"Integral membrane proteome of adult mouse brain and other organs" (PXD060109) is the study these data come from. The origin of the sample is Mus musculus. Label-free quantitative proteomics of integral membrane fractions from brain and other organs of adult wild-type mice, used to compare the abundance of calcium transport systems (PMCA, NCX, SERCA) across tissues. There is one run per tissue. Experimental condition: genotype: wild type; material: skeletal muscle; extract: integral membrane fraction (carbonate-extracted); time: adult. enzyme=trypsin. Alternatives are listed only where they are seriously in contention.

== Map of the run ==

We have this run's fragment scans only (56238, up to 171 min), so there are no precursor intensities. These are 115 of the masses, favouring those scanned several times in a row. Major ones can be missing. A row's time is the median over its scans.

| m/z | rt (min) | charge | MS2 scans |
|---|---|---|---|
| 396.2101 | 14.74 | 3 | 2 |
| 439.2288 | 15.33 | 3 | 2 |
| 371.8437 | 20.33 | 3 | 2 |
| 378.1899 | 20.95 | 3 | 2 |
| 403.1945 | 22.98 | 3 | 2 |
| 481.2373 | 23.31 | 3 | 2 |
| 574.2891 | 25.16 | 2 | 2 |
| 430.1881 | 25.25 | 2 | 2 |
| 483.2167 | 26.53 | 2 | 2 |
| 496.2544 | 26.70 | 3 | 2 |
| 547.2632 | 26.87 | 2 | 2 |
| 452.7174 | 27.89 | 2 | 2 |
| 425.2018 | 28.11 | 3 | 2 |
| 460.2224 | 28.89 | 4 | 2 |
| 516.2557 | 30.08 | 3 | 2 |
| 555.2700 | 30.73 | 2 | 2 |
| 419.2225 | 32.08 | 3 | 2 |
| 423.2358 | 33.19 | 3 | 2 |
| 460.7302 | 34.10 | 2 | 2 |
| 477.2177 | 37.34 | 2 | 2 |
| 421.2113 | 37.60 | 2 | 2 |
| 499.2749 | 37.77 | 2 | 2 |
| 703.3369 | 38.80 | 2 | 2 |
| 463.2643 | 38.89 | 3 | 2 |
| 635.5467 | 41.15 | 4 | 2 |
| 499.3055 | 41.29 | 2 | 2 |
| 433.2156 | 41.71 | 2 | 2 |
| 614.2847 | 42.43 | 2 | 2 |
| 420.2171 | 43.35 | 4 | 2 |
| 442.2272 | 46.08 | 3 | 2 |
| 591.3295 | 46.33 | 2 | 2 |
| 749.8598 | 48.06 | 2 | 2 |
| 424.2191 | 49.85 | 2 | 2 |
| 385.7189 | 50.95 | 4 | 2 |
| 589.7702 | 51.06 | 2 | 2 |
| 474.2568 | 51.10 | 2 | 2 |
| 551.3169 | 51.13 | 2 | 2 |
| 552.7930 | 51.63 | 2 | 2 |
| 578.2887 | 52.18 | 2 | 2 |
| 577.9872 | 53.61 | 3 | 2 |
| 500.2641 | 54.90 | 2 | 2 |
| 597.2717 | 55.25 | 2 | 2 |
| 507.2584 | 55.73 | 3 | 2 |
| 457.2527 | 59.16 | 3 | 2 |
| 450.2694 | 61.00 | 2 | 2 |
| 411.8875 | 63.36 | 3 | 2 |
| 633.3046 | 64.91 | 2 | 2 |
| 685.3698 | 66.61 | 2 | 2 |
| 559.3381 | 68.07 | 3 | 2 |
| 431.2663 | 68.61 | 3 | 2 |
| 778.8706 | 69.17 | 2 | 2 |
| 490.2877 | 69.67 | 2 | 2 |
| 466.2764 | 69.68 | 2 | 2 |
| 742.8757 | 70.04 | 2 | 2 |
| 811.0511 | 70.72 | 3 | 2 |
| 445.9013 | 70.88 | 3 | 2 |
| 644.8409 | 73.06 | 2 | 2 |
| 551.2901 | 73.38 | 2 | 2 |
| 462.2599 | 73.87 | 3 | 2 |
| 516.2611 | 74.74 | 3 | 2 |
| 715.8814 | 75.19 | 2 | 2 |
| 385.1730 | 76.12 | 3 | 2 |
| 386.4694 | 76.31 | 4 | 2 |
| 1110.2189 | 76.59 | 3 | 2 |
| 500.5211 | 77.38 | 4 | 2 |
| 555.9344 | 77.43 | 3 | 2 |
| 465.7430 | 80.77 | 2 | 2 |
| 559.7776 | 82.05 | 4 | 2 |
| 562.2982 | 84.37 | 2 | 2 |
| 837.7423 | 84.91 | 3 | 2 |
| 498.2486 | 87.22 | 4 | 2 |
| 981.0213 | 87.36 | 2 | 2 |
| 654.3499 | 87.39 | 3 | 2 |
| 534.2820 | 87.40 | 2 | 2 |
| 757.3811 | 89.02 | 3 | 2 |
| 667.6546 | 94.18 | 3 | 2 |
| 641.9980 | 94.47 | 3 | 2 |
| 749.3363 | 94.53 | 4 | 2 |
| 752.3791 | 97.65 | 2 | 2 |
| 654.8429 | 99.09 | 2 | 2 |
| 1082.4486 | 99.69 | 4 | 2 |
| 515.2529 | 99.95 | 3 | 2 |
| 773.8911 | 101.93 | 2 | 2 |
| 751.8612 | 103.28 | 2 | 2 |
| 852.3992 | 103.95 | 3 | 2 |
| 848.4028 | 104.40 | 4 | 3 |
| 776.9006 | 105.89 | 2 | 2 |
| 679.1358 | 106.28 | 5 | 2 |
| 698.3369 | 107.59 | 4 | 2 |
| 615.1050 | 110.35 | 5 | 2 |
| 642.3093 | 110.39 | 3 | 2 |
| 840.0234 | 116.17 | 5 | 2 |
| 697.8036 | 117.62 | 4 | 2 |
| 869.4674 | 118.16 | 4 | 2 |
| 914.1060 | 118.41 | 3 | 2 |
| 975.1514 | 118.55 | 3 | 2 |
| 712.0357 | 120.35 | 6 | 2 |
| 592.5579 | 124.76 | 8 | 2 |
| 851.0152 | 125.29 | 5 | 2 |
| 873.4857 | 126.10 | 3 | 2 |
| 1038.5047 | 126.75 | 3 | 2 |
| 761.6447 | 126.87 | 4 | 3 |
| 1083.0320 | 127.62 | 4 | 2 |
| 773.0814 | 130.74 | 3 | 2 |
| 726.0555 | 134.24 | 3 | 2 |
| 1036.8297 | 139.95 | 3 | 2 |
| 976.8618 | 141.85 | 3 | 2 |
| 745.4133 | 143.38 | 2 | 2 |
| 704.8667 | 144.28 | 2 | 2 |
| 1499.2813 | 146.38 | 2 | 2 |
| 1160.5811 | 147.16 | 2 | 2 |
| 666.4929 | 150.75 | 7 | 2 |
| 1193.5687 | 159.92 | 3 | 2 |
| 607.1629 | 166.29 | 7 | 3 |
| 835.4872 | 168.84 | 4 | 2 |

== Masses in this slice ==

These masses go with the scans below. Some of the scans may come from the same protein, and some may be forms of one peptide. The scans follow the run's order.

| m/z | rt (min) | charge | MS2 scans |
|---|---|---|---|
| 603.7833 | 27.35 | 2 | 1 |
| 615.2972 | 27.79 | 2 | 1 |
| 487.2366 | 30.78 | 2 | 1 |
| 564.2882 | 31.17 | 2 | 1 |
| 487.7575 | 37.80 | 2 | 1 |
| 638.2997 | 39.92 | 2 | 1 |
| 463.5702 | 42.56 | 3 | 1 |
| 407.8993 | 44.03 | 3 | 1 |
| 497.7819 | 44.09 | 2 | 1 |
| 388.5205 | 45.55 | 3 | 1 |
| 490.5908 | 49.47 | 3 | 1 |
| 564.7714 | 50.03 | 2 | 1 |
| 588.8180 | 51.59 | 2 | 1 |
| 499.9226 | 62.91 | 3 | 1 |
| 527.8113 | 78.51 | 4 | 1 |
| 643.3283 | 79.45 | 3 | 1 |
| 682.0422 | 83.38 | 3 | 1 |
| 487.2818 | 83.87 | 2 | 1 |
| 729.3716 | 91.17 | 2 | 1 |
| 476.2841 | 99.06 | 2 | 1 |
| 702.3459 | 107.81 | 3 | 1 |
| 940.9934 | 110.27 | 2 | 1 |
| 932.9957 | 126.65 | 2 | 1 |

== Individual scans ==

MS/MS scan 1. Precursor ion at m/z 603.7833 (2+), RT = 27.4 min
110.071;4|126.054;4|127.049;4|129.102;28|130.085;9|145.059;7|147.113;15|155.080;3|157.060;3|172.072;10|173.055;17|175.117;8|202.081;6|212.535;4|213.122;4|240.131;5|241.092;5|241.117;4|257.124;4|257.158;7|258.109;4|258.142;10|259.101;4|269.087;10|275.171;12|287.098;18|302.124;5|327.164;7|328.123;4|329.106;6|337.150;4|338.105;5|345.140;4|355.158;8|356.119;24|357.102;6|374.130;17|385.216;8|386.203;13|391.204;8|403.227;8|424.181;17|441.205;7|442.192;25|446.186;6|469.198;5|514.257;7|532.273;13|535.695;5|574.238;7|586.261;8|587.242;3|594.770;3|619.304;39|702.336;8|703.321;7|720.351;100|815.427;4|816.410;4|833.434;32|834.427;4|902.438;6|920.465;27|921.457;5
Assignment: DGNSLTSEQQK (0.99)
Peak identities:
147.113	y1+
275.171	y2+
403.227	y3+
532.273	y4+
619.304	y5+
720.351	y6+
833.434	y7+
920.465	y8+
173.055	b2+
287.098	b3+
374.130	b4+
129.102	y1-H2O+
130.085	y1-NH3+
258.142	y2-NH3+
385.216	y3-H2O+
386.203	y3-NH3+
514.257	y4-H2O+
702.336	y6-H2O+
703.321	y6-NH3+
815.427	y7-H2O+
816.410	y7-NH3+
269.087	b3-H2O+
356.119	b4-H2O+
357.102	b4-NH3+
145.059	a2+
259.101	a3+
172.072	int GN
202.081	int NS
257.124	int QQ
258.109	int EQ
345.140	int SEQ
446.186	int TSEQ

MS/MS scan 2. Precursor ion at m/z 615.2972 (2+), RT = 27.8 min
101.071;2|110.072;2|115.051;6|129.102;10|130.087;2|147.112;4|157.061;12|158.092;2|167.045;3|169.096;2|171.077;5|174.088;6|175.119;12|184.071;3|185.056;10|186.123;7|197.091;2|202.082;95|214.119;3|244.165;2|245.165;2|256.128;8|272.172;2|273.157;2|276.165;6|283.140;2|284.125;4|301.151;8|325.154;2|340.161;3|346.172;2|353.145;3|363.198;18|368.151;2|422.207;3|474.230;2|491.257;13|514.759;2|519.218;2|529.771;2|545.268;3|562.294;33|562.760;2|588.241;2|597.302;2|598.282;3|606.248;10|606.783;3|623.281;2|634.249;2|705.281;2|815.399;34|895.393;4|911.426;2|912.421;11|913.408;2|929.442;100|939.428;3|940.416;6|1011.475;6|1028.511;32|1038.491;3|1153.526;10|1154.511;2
Assignment: SNVND(-h2o)GVAQSTR (0.85)
Peak identities:
175.119	y1+
276.165	y2+
363.198	y3+
491.257	y4+
562.294	y5+
815.399	y8+
929.442	y9+
1028.511	y10+
514.759	y10++
202.082	b2+
301.151	b3+
158.092	y1-NH3+
346.172	y3-NH3+
474.230	y4-NH3+
545.268	y5-NH3+
911.426	y9-H2O+
912.421	y9-NH3+
1011.475	y10-NH3+
184.071	b2-H2O+
185.056	b2-NH3+
283.140	b3-H2O+
284.125	b3-NH3+
174.088	a2+
273.157	a3+
606.783	prec-NH3++
186.123	int NV-CO
214.119	int NV
101.071	immonium Q

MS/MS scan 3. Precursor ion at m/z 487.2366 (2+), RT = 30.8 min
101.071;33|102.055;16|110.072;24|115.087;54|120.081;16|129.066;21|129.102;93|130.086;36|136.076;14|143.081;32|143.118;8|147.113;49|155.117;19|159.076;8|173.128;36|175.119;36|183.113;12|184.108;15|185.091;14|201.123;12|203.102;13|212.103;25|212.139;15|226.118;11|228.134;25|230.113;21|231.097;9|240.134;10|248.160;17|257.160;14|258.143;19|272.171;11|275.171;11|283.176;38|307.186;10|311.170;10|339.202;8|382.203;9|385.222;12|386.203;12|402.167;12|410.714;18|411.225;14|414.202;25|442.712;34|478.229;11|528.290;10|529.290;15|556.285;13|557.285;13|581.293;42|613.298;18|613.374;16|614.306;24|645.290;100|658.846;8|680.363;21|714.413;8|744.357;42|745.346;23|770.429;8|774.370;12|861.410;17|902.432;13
Assignment: AGTVSM(ox)YTK (0.99)
Peak identities:
147.113	y1+
248.160	y2+
411.225	y3+
645.290	y5+
744.357	y6+
902.432	y8+
129.066	b2+
230.113	b3+
129.102	y1-H2O+
130.086	y1-NH3+
581.293	y5-CH4SO+
680.363	y6-CH4SO+
414.202	y7-H2O++
442.712	y8-H2O++
212.103	b3-H2O+
311.170	b4-H2O+
101.071	a2+
478.229	prec-H2O++
240.134	int GTV-H2O
258.143	int GTV
136.076	immonium Y

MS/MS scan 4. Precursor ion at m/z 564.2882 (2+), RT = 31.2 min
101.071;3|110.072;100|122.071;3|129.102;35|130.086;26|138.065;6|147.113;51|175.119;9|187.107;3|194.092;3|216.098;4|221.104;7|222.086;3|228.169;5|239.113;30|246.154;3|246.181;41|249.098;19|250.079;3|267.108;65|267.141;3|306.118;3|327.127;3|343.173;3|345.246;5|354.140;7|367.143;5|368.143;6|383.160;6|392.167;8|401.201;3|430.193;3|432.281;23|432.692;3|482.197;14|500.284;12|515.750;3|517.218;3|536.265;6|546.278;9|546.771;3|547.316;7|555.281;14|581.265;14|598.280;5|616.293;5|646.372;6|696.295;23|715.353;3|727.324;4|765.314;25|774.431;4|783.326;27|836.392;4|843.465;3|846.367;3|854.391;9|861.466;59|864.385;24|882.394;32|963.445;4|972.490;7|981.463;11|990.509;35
Assignment: HESQVDSVVK (0.99)
Peak identities:
147.113	y1+
246.181	y2+
345.246	y3+
432.281	y4+
646.372	y6+
774.431	y7+
861.466	y8+
990.509	y9+
267.108	b2+
354.140	b3+
482.197	b4+
581.265	b5+
696.295	b6+
783.326	b7+
392.167	b7++
882.394	b8+
981.463	b9+
129.102	y1-H2O+
130.086	y1-NH3+
228.169	y2-H2O+
972.490	y9-H2O+
249.098	b2-H2O+
765.314	b7-H2O+
383.160	b7-H2O++
864.385	b8-H2O+
432.692	b8-H2O++
963.445	b9-H2O+
239.113	a2+
555.281	prec-H2O++
187.107	int SV
216.098	int SQ
401.201	int VDSV
430.193	int SQVD
101.071	immonium Q
110.072	immonium H

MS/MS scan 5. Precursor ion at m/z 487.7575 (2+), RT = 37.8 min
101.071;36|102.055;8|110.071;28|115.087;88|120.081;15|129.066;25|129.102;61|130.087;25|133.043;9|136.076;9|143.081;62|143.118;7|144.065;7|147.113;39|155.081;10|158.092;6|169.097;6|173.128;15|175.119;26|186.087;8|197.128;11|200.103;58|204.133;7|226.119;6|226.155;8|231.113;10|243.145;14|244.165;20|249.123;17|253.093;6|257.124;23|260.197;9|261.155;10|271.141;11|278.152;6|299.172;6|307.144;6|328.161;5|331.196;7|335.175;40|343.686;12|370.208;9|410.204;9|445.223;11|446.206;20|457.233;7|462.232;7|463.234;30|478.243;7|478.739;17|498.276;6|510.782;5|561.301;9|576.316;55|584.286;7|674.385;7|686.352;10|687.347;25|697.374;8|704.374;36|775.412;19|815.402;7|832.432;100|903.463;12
Assignment: AAGAQIQGMK (0.99)
Peak identities:
147.113	y1+
278.152	y2+
335.175	y3+
463.234	y4+
576.316	y5+
704.374	y6+
775.412	y7+
832.432	y8+
903.463	y9+
143.081	b2+
200.103	b3+
271.141	b4+
129.102	y1-H2O+
130.087	y1-NH3+
445.223	y4-H2O+
446.206	y4-NH3+
687.347	y6-NH3+
815.402	y8-NH3+
115.087	a2+
243.145	a4+
129.066	int AG
158.092	int QG-CO
186.087	int QG
257.124	int GAQ
299.172	int IQG
328.161	int AGAQ
370.208	int QIQ
101.071	immonium Q

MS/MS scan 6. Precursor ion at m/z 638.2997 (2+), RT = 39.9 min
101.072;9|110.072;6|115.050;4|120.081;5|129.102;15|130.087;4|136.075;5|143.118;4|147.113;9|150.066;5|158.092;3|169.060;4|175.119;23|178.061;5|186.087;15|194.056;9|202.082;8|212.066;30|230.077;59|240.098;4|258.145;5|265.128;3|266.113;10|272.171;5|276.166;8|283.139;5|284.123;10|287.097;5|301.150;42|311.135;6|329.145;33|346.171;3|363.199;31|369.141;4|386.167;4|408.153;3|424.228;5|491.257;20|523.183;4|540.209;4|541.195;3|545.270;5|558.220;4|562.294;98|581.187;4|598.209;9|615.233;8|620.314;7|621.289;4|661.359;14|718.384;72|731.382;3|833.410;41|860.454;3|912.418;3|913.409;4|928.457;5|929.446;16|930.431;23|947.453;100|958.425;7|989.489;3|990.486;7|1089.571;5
Relative to scan 2, the neutral mass is about 46.01 Da heavier. The peaks in common include scan 2's y1+, y2+, y3+, y4+ and y5+.
Assignment: (fo)-SNVNDGVAQSTR (0.80); S(fo)NVNDGVAQSTR (0.10)
The fragments leave the site open.
Peak identities, assuming the first:
175.119	y1+
276.166	y2+
363.199	y3+
491.257	y4+
562.294	y5+
661.359	y6+
718.384	y7+
833.410	y8+
947.453	y9+
230.077	b2+
329.145	b3+
558.220	b5+
615.233	b6+
913.409	b9+
158.092	y1-NH3+
346.171	y3-NH3+
545.270	y5-NH3+
929.446	y9-H2O+
930.431	y9-NH3+
212.066	b2-H2O+
311.135	b3-H2O+
540.209	b5-H2O+
598.209	b6-NH3+
202.082	a2+
301.150	a3+
287.097	int NDG
386.167	int VNDG
101.072	immonium Q

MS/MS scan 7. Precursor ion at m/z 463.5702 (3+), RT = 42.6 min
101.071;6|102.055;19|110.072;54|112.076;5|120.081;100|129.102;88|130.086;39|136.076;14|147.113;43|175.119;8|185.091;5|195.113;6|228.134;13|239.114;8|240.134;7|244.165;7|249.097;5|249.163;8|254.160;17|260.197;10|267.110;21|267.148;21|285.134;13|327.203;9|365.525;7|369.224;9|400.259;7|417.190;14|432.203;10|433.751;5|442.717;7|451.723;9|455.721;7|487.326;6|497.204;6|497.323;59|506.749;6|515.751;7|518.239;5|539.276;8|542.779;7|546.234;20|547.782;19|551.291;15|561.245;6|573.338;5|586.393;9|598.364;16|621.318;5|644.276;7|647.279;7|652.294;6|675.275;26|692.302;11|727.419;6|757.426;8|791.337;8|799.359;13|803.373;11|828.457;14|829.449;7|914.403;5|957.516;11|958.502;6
Assignment: FFHETETPRPK (0.99)
Peak identities:
147.113	y1+
244.165	y2+
497.323	y4+
249.163	y4++
598.364	y5+
727.419	y6+
828.457	y7+
547.782	y9++
365.525	y9+++
621.318	y10++
432.203	b3+
561.245	b4+
791.337	b6+
129.102	y1-H2O+
130.086	y1-NH3+
539.276	y9-NH3++
644.276	b5-H2O+
267.148	a2+
239.114	int HE-CO
249.097	int HE-H2O
254.160	int PR
267.110	int HE
285.134	int FH
102.055	immonium E
110.072	immonium H
120.081	immonium F
Likely also present: RMEEEKVQVIK, charge 3, m/z 463.59; its peaks: y2+ 260.197, b3+ 417.190, y4+ 487.326, b4+ 546.234, y5+ 586.393, b5+ 675.275, b6+ 803.373

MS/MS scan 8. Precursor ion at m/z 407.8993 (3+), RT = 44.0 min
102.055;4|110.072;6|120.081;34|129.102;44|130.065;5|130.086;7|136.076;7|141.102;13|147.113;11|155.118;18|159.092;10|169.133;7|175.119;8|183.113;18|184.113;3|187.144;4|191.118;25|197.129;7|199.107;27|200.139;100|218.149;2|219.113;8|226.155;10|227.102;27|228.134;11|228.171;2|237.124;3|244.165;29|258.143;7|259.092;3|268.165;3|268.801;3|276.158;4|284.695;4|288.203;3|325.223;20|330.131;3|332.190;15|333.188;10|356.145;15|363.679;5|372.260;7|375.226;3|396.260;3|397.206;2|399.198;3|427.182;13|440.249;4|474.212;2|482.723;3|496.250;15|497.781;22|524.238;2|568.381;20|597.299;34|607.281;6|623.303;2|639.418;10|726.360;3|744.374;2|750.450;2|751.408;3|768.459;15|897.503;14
Assignment: NIPEEAPVKPK (0.99)
Peak identities:
147.113	y1+
244.165	y2+
372.260	y3+
568.381	y5+
284.695	y5++
639.418	y6+
768.459	y7+
897.503	y8+
497.781	y9++
332.190	y9+++
228.134	b2+
129.102	y1-H2O+
130.086	y1-NH3+
226.155	y2-H2O+
750.450	y7-H2O+
440.249	y8-H2O++
200.139	a2+
268.165	int APV
325.223	int PVK
330.131	int EEA
356.145	int PEE
396.260	int APVK
397.206	int EAPV
427.182	int PEEA
524.238	int PEEAP
623.303	int PEEAPV
102.055	immonium E

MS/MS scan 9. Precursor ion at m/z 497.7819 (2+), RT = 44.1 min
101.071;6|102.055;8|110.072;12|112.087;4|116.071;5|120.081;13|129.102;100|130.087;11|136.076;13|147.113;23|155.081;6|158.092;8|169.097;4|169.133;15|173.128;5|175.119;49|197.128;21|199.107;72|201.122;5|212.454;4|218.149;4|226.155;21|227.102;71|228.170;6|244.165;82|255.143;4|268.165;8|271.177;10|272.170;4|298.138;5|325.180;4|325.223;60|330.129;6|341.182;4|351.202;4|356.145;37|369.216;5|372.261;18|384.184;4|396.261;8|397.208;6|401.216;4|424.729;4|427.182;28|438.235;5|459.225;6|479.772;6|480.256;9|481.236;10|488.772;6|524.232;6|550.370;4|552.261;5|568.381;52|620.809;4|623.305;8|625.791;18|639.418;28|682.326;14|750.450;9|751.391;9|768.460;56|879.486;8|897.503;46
Relative to scan 8, this peptide measures about 227.13 Da lighter. The peaks in common include that scan's y1+, y2+, y3+, y5+, y6+, y7+ and y8+.
Assignment: PEEAPVKPK (0.99)
Peak identities:
147.113	y1+
244.165	y2+
372.261	y3+
568.381	y5+
639.418	y6+
768.460	y7+
897.503	y8+
227.102	b2+
356.145	b3+
427.182	b4+
524.232	b5+
623.305	b6+
751.391	b7+
424.729	b8++
129.102	y1-H2O+
130.087	y1-NH3+
226.155	y2-H2O+
750.450	y7-H2O+
879.486	y8-H2O+
199.107	a2+
488.772	prec-H2O++
169.097	int AP
169.133	int PV-CO
197.128	int PV
228.170	int VK
268.165	int APV
298.138	int EAP
325.223	int PVK
330.129	int EEA
396.261	int APVK
397.208	int EAPV
102.055	immonium E

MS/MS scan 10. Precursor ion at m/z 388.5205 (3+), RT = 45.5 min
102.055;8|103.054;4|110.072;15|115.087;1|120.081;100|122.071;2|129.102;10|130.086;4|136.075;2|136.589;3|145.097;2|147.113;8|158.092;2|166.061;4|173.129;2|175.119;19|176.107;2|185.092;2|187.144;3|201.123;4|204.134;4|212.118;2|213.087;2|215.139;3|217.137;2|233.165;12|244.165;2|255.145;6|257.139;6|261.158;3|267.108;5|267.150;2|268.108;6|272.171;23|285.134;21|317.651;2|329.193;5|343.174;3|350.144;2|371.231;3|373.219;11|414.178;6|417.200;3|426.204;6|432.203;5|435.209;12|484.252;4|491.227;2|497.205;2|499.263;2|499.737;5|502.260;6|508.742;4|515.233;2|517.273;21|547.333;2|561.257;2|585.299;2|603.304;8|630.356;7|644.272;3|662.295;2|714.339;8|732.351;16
Relative to scan 7, this peptide measures about 225.15 Da lighter. Recurring here: scan 7's b3+. Moved by the same mass, divided by the ion's charge: that scan's y4+ to 272.171 (y2+ here), y4++ to 136.589 (y2++ here), y5+ to 373.219 (y3+ here), y6+ to 502.260 (y4+ here), y7+ to 603.304 (y5+ here).
Assignment: FFHETETPR (0.99)
Peak identities:
175.119	y1+
272.171	y2+
136.589	y2++
373.219	y3+
502.260	y4+
603.304	y5+
732.351	y6+
435.209	y7++
508.742	y8++
432.203	b3+
662.295	b5+
158.092	y1-NH3+
255.145	y2-NH3+
484.252	y4-H2O+
585.299	y5-H2O+
714.339	y6-H2O+
426.204	y7-H2O++
499.737	y8-H2O++
267.150	a2+
257.139	int FH-CO
267.108	int HE
285.134	int FH
414.178	int FHE
102.055	immonium E
110.072	immonium H
120.081	immonium F

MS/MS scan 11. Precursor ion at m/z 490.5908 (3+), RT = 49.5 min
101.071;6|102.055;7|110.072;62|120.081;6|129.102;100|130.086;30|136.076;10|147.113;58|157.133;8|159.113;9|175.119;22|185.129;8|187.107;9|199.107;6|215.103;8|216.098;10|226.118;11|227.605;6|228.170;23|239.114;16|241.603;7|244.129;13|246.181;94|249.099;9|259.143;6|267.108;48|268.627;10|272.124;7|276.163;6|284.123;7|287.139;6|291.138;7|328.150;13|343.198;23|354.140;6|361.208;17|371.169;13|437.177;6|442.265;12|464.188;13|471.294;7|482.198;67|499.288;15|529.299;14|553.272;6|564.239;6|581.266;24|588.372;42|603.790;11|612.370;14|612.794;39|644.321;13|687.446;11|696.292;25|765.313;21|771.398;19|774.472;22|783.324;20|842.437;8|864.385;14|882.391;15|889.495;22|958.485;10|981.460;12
Against scan 4, the neutral mass is about 342.19 Da heavier. Recurring here: that scan's b4+, b5+, b6+, b7+, b8+, b9+, y1+ and y2+. Moved by the same mass: that scan's y3+ to 687.446 (y6+ here), y4+ to 774.472 (y7+ here).
Assignment: HESQVDSVVKDVK (0.99)
Peak identities:
147.113	y1+
246.181	y2+
361.208	y3+
588.372	y5+
687.446	y6+
774.472	y7+
889.495	y8+
267.108	b2+
354.140	b3+
482.198	b4+
241.603	b4++
581.266	b5+
291.138	b5++
696.292	b6+
783.324	b7+
882.391	b8+
981.460	b9+
612.794	b11++
129.102	y1-H2O+
130.086	y1-NH3+
228.170	y2-H2O+
343.198	y3-H2O+
471.294	y4-H2O+
249.099	b2-H2O+
464.188	b4-H2O+
564.239	b5-NH3+
765.313	b7-H2O+
864.385	b8-H2O+
603.790	b11-H2O++
239.114	a2+
553.272	a5+
159.113	int SV-CO
187.107	int SV
215.103	int VD
216.098	int SQ
244.129	int KD
442.265	int VVKD
101.071	immonium Q
102.055	immonium E
110.072	immonium H

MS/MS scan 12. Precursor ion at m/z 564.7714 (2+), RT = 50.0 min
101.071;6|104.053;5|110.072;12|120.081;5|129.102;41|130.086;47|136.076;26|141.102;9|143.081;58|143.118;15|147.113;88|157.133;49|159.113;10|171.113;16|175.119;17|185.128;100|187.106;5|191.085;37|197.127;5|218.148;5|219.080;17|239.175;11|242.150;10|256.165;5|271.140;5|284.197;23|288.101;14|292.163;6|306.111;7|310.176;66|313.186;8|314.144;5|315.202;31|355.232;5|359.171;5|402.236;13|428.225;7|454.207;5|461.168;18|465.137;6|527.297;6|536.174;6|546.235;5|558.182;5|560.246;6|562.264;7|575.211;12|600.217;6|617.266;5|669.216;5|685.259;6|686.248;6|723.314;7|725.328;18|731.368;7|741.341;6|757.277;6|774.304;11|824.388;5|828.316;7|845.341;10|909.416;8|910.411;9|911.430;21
Assignment: IAVAAQNC(triox)YK (0.90)
Peak identities:
147.113	y1+
310.176	y2+
461.168	y3+
575.211	y4+
774.304	y6+
845.341	y7+
185.128	b2+
284.197	b3+
355.232	b4+
129.102	y1-H2O+
130.086	y1-NH3+
292.163	y2-H2O+
558.182	y4-NH3+
686.248	y5-NH3+
757.277	y6-NH3+
828.316	y7-NH3+
157.133	a2+
143.081	int AA
143.118	int AV-CO
171.113	int AV
242.150	int AVA
271.140	int AAQ
313.186	int AVAA
314.144	int AQN
465.137	int AQNC(triox)
101.071	immonium Q
136.076	immonium Y

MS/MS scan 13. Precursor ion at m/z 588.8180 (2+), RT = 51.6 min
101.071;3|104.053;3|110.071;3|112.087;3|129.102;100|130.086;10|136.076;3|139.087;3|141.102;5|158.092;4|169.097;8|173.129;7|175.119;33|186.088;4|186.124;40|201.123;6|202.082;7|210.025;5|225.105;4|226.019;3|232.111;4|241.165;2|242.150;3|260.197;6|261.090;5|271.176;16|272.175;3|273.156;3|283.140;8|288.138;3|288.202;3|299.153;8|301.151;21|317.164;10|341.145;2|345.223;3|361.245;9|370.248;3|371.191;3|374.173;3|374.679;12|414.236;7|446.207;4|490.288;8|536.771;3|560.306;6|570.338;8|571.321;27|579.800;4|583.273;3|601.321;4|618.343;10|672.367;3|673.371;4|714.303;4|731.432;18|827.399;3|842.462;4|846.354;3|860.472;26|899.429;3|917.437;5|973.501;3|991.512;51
Assignment: GKMELQETIK (0.99)
Peak identities:
260.197	y2+
361.245	y3+
490.288	y4+
618.343	y5+
731.432	y6+
860.472	y7+
991.512	y8+
560.306	y9++
186.124	b2+
317.164	b3+
446.207	b4+
917.437	b8+
129.102	y1-H2O+
130.086	y1-NH3+
601.321	y5-NH3+
842.462	y7-H2O+
973.501	y8-H2O+
169.097	b2-NH3+
299.153	b3-H2O+
899.429	b8-H2O+
371.191	int ELQ
374.173	int MEL
101.071	immonium Q
104.053	immonium M

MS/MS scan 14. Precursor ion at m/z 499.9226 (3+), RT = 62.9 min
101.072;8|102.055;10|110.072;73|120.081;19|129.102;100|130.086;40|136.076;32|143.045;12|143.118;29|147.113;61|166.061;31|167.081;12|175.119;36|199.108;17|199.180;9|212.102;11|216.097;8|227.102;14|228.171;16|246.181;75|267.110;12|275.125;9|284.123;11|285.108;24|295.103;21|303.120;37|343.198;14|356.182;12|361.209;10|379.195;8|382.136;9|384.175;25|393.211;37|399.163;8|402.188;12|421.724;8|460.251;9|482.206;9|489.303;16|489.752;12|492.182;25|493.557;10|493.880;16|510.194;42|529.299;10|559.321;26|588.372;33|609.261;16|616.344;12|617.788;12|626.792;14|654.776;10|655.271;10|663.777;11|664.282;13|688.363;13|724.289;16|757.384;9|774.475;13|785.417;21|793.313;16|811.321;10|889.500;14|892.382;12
Relative to scan 11, the neutral mass is about 28.00 Da heavier. The peaks in common include scan 11's y1+, y2+, y3+, y5+, y7+ and y8+. Moved by the same mass: that scan's b2+ to 295.103, b3+ to 382.136, b4+ to 510.194, b5+ to 609.261, b6+ to 724.289.
Assignment: (fo)-HESQVDSVVKDVK (0.85)
Peak identities:
147.113	y1+
246.181	y2+
361.209	y3+
489.303	y4+
588.372	y5+
774.475	y7+
889.500	y8+
166.061	b1+
295.103	b2+
382.136	b3+
510.194	b4+
609.261	b5+
724.289	b6+
811.321	b7+
626.792	b11++
129.102	y1-H2O+
130.086	y1-NH3+
228.171	y2-H2O+
343.198	y3-H2O+
492.182	b4-H2O+
793.313	b7-H2O+
892.382	b8-H2O+
617.788	b11-H2O++
267.110	a2+
216.097	int SQ
101.072	immonium Q
102.055	immonium E
110.072	immonium H

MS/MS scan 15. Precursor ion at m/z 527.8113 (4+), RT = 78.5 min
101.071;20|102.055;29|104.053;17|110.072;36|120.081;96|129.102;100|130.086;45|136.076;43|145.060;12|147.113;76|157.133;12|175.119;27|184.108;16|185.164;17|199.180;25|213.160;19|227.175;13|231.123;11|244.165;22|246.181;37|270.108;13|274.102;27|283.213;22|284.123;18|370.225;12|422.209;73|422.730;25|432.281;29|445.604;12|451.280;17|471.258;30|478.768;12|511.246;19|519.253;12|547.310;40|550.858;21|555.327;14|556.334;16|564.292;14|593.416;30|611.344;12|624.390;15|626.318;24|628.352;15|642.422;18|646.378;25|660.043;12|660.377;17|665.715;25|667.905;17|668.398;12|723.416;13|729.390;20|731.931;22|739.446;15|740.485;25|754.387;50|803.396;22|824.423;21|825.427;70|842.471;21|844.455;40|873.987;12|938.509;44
Relative to scan 4, this peptide measures about 980.65 Da heavier. The peaks in common include scan 4's y1+, y2+, y4+ and y6+.
Assignment: IIRPIFLKHESQVDSVVK (0.99)
Peak identities:
147.113	y1+
246.181	y2+
432.281	y4+
547.310	y5+
646.378	y6+
564.292	y10++
665.715	y17+++
227.175	b2+
593.416	b5+
740.485	b6+
624.390	b10++
667.905	b11++
445.604	b11+++
731.931	b12++
129.102	y1-H2O+
130.086	y1-NH3+
844.455	y8-NH3+
422.730	y8-NH3++
550.858	b9-H2O++
723.416	b12-NH3++
873.987	b15-NH3++
199.180	a2+
101.071	immonium Q
102.055	immonium E
110.072	immonium H
120.081	immonium F

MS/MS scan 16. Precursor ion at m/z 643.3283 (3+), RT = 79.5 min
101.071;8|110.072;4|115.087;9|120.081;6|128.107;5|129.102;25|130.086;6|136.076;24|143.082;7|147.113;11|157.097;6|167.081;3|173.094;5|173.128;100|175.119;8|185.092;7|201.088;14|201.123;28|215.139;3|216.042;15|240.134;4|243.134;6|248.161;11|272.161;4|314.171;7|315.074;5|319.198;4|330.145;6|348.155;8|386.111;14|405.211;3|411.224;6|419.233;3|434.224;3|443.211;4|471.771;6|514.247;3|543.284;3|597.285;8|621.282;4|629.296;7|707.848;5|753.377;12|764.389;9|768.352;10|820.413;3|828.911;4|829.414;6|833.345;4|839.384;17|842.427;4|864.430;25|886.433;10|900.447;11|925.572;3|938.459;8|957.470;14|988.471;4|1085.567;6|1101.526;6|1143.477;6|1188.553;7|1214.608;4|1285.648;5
Compared with scan 3, the neutral mass is about 954.50 Da heavier. Shared peaks include that scan's y1+, y2+ and y3+.
Assignment: TVAELEAEKAGTVSMYTK (0.99)
Peak identities:
147.113	y1+
248.161	y2+
411.224	y3+
629.296	y5+
829.414	y7+
886.433	y8+
957.470	y9+
1085.567	y10+
543.284	y10++
1214.608	y11+
1285.648	y12+
707.848	y13++
764.389	y14++
828.911	y15++
864.430	y16++
201.123	b2+
272.161	b3+
129.102	y1-H2O+
130.086	y1-NH3+
173.128	a2+
173.094	int AE-CO
201.088	int AE
215.139	int EL-CO
243.134	int EL
314.171	int AEL
443.211	int AELE
136.076	immonium Y

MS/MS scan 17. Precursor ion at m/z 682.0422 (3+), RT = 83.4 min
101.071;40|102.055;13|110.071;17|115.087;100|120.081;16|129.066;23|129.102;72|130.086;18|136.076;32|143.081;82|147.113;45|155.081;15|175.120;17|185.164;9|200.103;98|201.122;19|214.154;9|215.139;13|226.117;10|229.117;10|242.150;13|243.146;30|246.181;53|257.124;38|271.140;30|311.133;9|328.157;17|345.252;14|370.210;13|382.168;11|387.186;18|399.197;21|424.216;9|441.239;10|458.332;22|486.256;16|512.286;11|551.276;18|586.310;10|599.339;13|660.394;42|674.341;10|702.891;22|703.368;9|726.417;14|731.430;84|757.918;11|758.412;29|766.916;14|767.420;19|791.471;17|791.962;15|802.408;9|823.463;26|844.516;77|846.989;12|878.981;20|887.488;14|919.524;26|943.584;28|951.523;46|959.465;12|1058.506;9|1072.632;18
Compared with scan 5, the neutral mass is about 1069.60 Da heavier. The peaks in common include that scan's b2+, b3+, b4+ and y1+.
Assignment: AAGAQIQGM(ox)KEVLASDLVVK (0.99)
Peak identities:
147.113	y1+
246.181	y2+
345.252	y3+
458.332	y4+
660.394	y6+
731.430	y7+
844.516	y8+
943.584	y9+
1072.632	y10+
702.891	y13++
766.916	y14++
823.463	y15++
887.488	y16++
951.523	y18++
143.081	b2+
200.103	b3+
271.140	b4+
399.197	b5+
512.286	b6+
551.276	b11++
129.102	y1-H2O+
130.086	y1-NH3+
757.918	y14-H2O++
758.412	y14-NH3++
878.981	y16-NH3++
919.524	y18-CH4SO++
382.168	b5-NH3+
115.087	a2+
243.146	a4+
129.066	int AG
201.122	int EV-CO
214.154	int QI-CO
229.117	int EV
242.150	int QI
257.124	int GAQ
370.210	int QIQ
387.186	int LASD
101.071	immonium Q
102.055	immonium E
767.420	y14++ isotope

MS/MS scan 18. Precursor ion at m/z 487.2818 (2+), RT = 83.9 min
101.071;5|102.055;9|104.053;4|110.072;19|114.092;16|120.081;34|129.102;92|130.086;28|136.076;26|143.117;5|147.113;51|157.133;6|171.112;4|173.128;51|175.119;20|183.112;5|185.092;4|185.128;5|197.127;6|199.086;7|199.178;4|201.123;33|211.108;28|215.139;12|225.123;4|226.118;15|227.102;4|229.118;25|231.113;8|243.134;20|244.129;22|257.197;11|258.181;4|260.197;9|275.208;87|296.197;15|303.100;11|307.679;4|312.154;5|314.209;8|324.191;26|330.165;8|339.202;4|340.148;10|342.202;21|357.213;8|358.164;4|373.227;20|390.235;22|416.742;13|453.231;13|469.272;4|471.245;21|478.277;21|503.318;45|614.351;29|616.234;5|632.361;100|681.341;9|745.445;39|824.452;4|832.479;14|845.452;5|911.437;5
Assignment: EVLEKLDK (0.90)
Peak identities:
147.113	y1+
503.318	y4+
632.361	y5+
745.445	y6+
373.227	y6++
229.118	b2+
342.202	b3+
471.245	b4+
129.102	y1-H2O+
130.086	y1-NH3+
244.129	y2-H2O+
357.213	y3-H2O+
614.351	y5-H2O+
307.679	y5-H2O++
211.108	b2-H2O+
324.191	b3-H2O+
453.231	b4-H2O+
102.055	a1+
201.123	a2+
314.209	a3+
478.277	prec-H2O++
215.139	int LE-CO
225.123	int LE-H2O
243.134	int LE

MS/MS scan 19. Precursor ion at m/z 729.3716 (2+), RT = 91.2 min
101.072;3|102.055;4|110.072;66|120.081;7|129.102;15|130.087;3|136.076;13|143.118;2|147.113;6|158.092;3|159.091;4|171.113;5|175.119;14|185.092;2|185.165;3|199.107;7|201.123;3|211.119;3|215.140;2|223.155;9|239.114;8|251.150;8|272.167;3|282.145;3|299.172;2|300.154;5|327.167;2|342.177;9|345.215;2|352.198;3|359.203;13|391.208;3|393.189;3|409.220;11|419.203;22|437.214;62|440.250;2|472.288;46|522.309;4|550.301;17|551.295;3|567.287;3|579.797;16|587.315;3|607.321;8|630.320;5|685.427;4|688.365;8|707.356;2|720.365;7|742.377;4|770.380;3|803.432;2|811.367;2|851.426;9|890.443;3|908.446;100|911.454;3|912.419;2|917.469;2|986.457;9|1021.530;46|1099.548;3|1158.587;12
Assignment: (fo)-GITHIGYTDLPSR (0.85)
Peak identities:
175.119	y1+
359.203	y3+
472.288	y4+
587.315	y5+
688.365	y6+
851.426	y7+
908.446	y8+
1021.530	y9+
1158.587	y10+
579.797	y10++
630.320	y11++
199.107	b2+
300.154	b3+
437.214	b4+
550.301	b5+
607.321	b6+
770.380	b7+
986.457	b9+
1099.548	b10+
158.092	y1-NH3+
342.177	y3-NH3+
890.443	y8-H2O+
282.145	b3-H2O+
419.203	b4-H2O+
171.113	a2+
409.220	a4+
720.365	prec-H2O++
185.092	int PS
211.119	int TH-CO
215.140	int IT
223.155	int HI-CO
239.114	int TH
251.150	int HI
352.198	int ITH
110.072	immonium H
136.076	immonium Y

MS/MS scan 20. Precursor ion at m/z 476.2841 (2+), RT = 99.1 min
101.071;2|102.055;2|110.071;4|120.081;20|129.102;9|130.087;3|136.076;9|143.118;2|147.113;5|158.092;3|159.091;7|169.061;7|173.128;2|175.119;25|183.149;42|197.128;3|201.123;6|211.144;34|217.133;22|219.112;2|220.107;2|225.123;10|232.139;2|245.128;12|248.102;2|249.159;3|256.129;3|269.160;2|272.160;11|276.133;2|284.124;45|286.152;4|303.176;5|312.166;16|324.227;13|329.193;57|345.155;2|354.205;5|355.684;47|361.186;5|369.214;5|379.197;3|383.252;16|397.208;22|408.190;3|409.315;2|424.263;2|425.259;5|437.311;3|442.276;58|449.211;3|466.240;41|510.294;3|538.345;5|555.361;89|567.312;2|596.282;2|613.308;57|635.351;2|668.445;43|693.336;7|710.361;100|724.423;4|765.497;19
Assignment: (fo)-SAPLLLPGR (0.85)
Peak identities:
175.119	y1+
232.139	y2+
329.193	y3+
442.276	y4+
555.361	y5+
668.445	y6+
765.497	y7+
383.252	y7++
284.124	b3+
397.208	b4+
510.294	b5+
158.092	y1-NH3+
312.166	y3-NH3+
424.263	y4-H2O+
169.061	b2-H2O+
379.197	b4-H2O+
256.129	a3+
369.214	a4+
183.149	int PL-CO
211.144	int PL
324.227	int PLL
437.311	int PLLL

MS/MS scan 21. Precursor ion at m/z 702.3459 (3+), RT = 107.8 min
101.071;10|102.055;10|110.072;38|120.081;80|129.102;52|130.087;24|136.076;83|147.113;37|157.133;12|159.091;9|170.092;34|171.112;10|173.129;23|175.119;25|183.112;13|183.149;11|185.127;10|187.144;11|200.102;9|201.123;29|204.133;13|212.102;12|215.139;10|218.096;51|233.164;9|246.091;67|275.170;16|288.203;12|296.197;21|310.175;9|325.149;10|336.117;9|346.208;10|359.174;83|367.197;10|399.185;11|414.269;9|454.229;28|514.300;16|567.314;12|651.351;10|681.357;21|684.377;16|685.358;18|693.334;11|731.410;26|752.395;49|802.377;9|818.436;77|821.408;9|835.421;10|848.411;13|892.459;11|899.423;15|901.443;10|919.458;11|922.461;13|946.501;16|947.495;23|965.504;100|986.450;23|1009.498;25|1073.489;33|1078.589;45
Assignment: VTIAQGYDALSSM(ox)ANISGYK (0.99)
Peak identities:
147.113	y1+
310.175	y2+
367.197	y3+
454.229	y4+
567.314	y5+
681.357	y6+
752.395	y7+
899.423	y8+
986.450	y9+
1073.489	y10+
201.123	b2+
848.411	b8+
919.458	b9+
129.102	y1-H2O+
130.087	y1-NH3+
922.461	y9-CH4SO+
1009.498	y10-CH4SO+
183.112	b2-H2O+
296.197	b3-H2O+
901.443	b9-H2O+
173.129	a2+
336.117	int GYD
101.071	immonium Q
136.076	immonium Y

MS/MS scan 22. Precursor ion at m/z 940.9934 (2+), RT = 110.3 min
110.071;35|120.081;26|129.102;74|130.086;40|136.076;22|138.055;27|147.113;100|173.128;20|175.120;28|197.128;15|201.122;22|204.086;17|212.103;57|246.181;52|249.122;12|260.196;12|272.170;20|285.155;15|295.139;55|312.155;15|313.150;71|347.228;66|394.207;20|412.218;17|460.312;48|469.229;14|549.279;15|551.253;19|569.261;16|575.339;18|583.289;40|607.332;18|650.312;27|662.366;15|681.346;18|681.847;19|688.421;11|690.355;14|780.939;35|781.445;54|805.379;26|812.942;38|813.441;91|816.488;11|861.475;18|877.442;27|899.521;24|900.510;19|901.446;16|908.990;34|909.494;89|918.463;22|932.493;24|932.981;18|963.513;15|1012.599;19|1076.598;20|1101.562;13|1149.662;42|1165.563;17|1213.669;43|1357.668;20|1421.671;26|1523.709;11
Assignment: (fo)-EVPNTVHLM(ox)QLDITVK (0.85)
Peak identities:
147.113	y1+
246.181	y2+
347.228	y3+
460.312	y4+
575.339	y5+
688.421	y6+
816.488	y7+
963.513	y8+
1076.598	y9+
1213.669	y10+
607.332	y10++
812.942	y14++
569.261	b5+
805.379	b7+
918.463	b8+
1421.671	b12+
129.102	y1-H2O+
130.086	y1-NH3+
899.521	y8-CH4SO+
1012.599	y9-CH4SO+
1149.662	y10-CH4SO+
780.939	y14-CH4SO++
551.253	b5-H2O+
650.312	b6-H2O+
901.446	b8-NH3+
1357.668	b12-CH4SO+
908.990	prec-CH4SO++
295.139	int PNT-H2O
313.150	int PNT
412.218	int VPNT
549.279	int PNTVH
110.071	immonium H
781.445	y14-CH4SO++ isotope

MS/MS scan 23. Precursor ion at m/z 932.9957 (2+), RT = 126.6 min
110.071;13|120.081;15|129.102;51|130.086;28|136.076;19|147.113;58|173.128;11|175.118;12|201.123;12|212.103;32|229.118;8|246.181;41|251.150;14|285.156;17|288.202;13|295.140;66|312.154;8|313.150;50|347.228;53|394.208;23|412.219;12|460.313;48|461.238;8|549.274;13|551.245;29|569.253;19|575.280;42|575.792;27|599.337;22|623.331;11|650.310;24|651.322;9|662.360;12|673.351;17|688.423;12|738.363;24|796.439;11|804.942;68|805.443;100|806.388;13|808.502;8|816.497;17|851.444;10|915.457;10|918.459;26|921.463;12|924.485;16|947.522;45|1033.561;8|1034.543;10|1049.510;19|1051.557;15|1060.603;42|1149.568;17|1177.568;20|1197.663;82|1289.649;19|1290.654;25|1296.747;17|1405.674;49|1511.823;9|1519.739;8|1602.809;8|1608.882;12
Compared with scan 22, this peptide measures about 16.00 Da lighter. Recurring here: that scan's b5+, b8+, y1+, y2+, y3+, y4+ and y6+. Shifted by that mass, divided by the ion's charge: that scan's b12+ to 1405.674, y8+ to 947.522, y9+ to 1060.603, y10+ to 1197.663, y10++ to 599.337.
Assignment: (fo)-EVPNTVHLMQLDITVK (0.85)
Peak identities:
147.113	y1+
246.181	y2+
347.228	y3+
460.313	y4+
688.423	y6+
947.522	y8+
1060.603	y9+
1197.663	y10+
599.337	y10++
1296.747	y11+
1511.823	y13+
1608.882	y14+
804.942	y14++
569.253	b5+
918.459	b8+
1049.510	b9+
1177.568	b10+
1290.654	b11+
1405.674	b12+
129.102	y1-H2O+
130.086	y1-NH3+
551.245	b5-H2O+
650.310	b6-H2O+
229.118	a2+
1149.568	a10+
924.485	prec-NH3++
173.128	int TV-CO
201.123	int TV
212.103	int PN
251.150	int HL
295.140	int PNT-H2O
313.150	int PNT
412.219	int VPNT
549.274	int PNTVH
662.360	int PNTVHL
110.071	immonium H
805.443	y14++ isotope

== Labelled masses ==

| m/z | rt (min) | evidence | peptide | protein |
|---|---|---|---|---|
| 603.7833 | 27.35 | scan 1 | DGNSLTSEQQK | Lpcat3 |
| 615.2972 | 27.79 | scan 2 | SNVND(-h2o)GVAQSTR | Tpi1 |
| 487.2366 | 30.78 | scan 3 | AGTVSM(ox)YTK | Nnt |
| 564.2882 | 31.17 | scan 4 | HESQVDSVVK | Reep5 |
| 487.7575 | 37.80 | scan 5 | AAGAQIQGMK | Nnt |
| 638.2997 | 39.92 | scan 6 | (fo)-SNVNDGVAQSTR (site uncertain) | Tpi1 |
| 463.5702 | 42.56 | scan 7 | FFHETETPRPK | Ndufa6 |
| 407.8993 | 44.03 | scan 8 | NIPEEAPVKPK | Nnt |
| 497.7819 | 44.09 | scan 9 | PEEAPVKPK | Nnt |
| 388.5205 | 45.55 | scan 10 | FFHETETPR | Ndufa6 |
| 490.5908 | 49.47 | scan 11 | HESQVDSVVKDVK | Reep5 |
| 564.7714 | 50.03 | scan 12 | IAVAAQNC(triox)YK | Tpi1 |
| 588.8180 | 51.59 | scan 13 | GKMELQETIK | Ndufa6 |
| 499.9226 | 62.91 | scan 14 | (fo)-HESQVDSVVKDVK | Reep5 |
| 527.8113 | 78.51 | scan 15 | IIRPIFLKHESQVDSVVK | Reep5 |
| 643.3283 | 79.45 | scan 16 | TVAELEAEKAGTVSMYTK | Nnt |
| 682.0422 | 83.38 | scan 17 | AAGAQIQGM(ox)KEVLASDLVVK | Nnt |
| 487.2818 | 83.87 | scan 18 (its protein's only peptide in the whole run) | EVLEKLDK | Nxpe4 (rests on one peptide) |
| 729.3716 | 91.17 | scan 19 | (fo)-GITHIGYTDLPSR | Nnt |
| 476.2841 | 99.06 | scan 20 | (fo)-SAPLLLPGR | Nnt |
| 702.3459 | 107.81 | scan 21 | VTIAQGYDALSSM(ox)ANISGYK | Nnt |
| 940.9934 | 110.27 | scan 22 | (fo)-EVPNTVHLM(ox)QLDITVK | Ndufa6 |
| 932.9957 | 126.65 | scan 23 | (fo)-EVPNTVHLMQLDITVK | Ndufa6 |

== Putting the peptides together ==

- Scans 2, 6 and 12: 2 peptides of Triosephosphate isomerase (Tpi1, P17751). These scans cover residues 60-69 and 195-206 of its 249 residues.
- Scans 3, 5, 8, 9, 16, 17, 19, 20 and 21: 9 peptides of NAD(P) transhydrogenase, mitochondrial (Nnt, Q61941). These scans cover residues 108-127, 183-202, 367-379, 443-471 and 769-777 of its 1086 residues.
- Scans 4, 11, 14 and 15: 3 peptides of Receptor expression-enhancing protein (Reep5, G3X8R0). These scans cover residues 140-160 of its 189 residues.
- Scans 7, 10, 13, 22 and 23: 4 peptides of NADH dehydrogenase [ubiquinone] 1 alpha subcomplex subunit 6 (Ndufa6, Q9CQZ5). These scans cover residues 45-60, 89-98 and 109-119 of its 131 residues.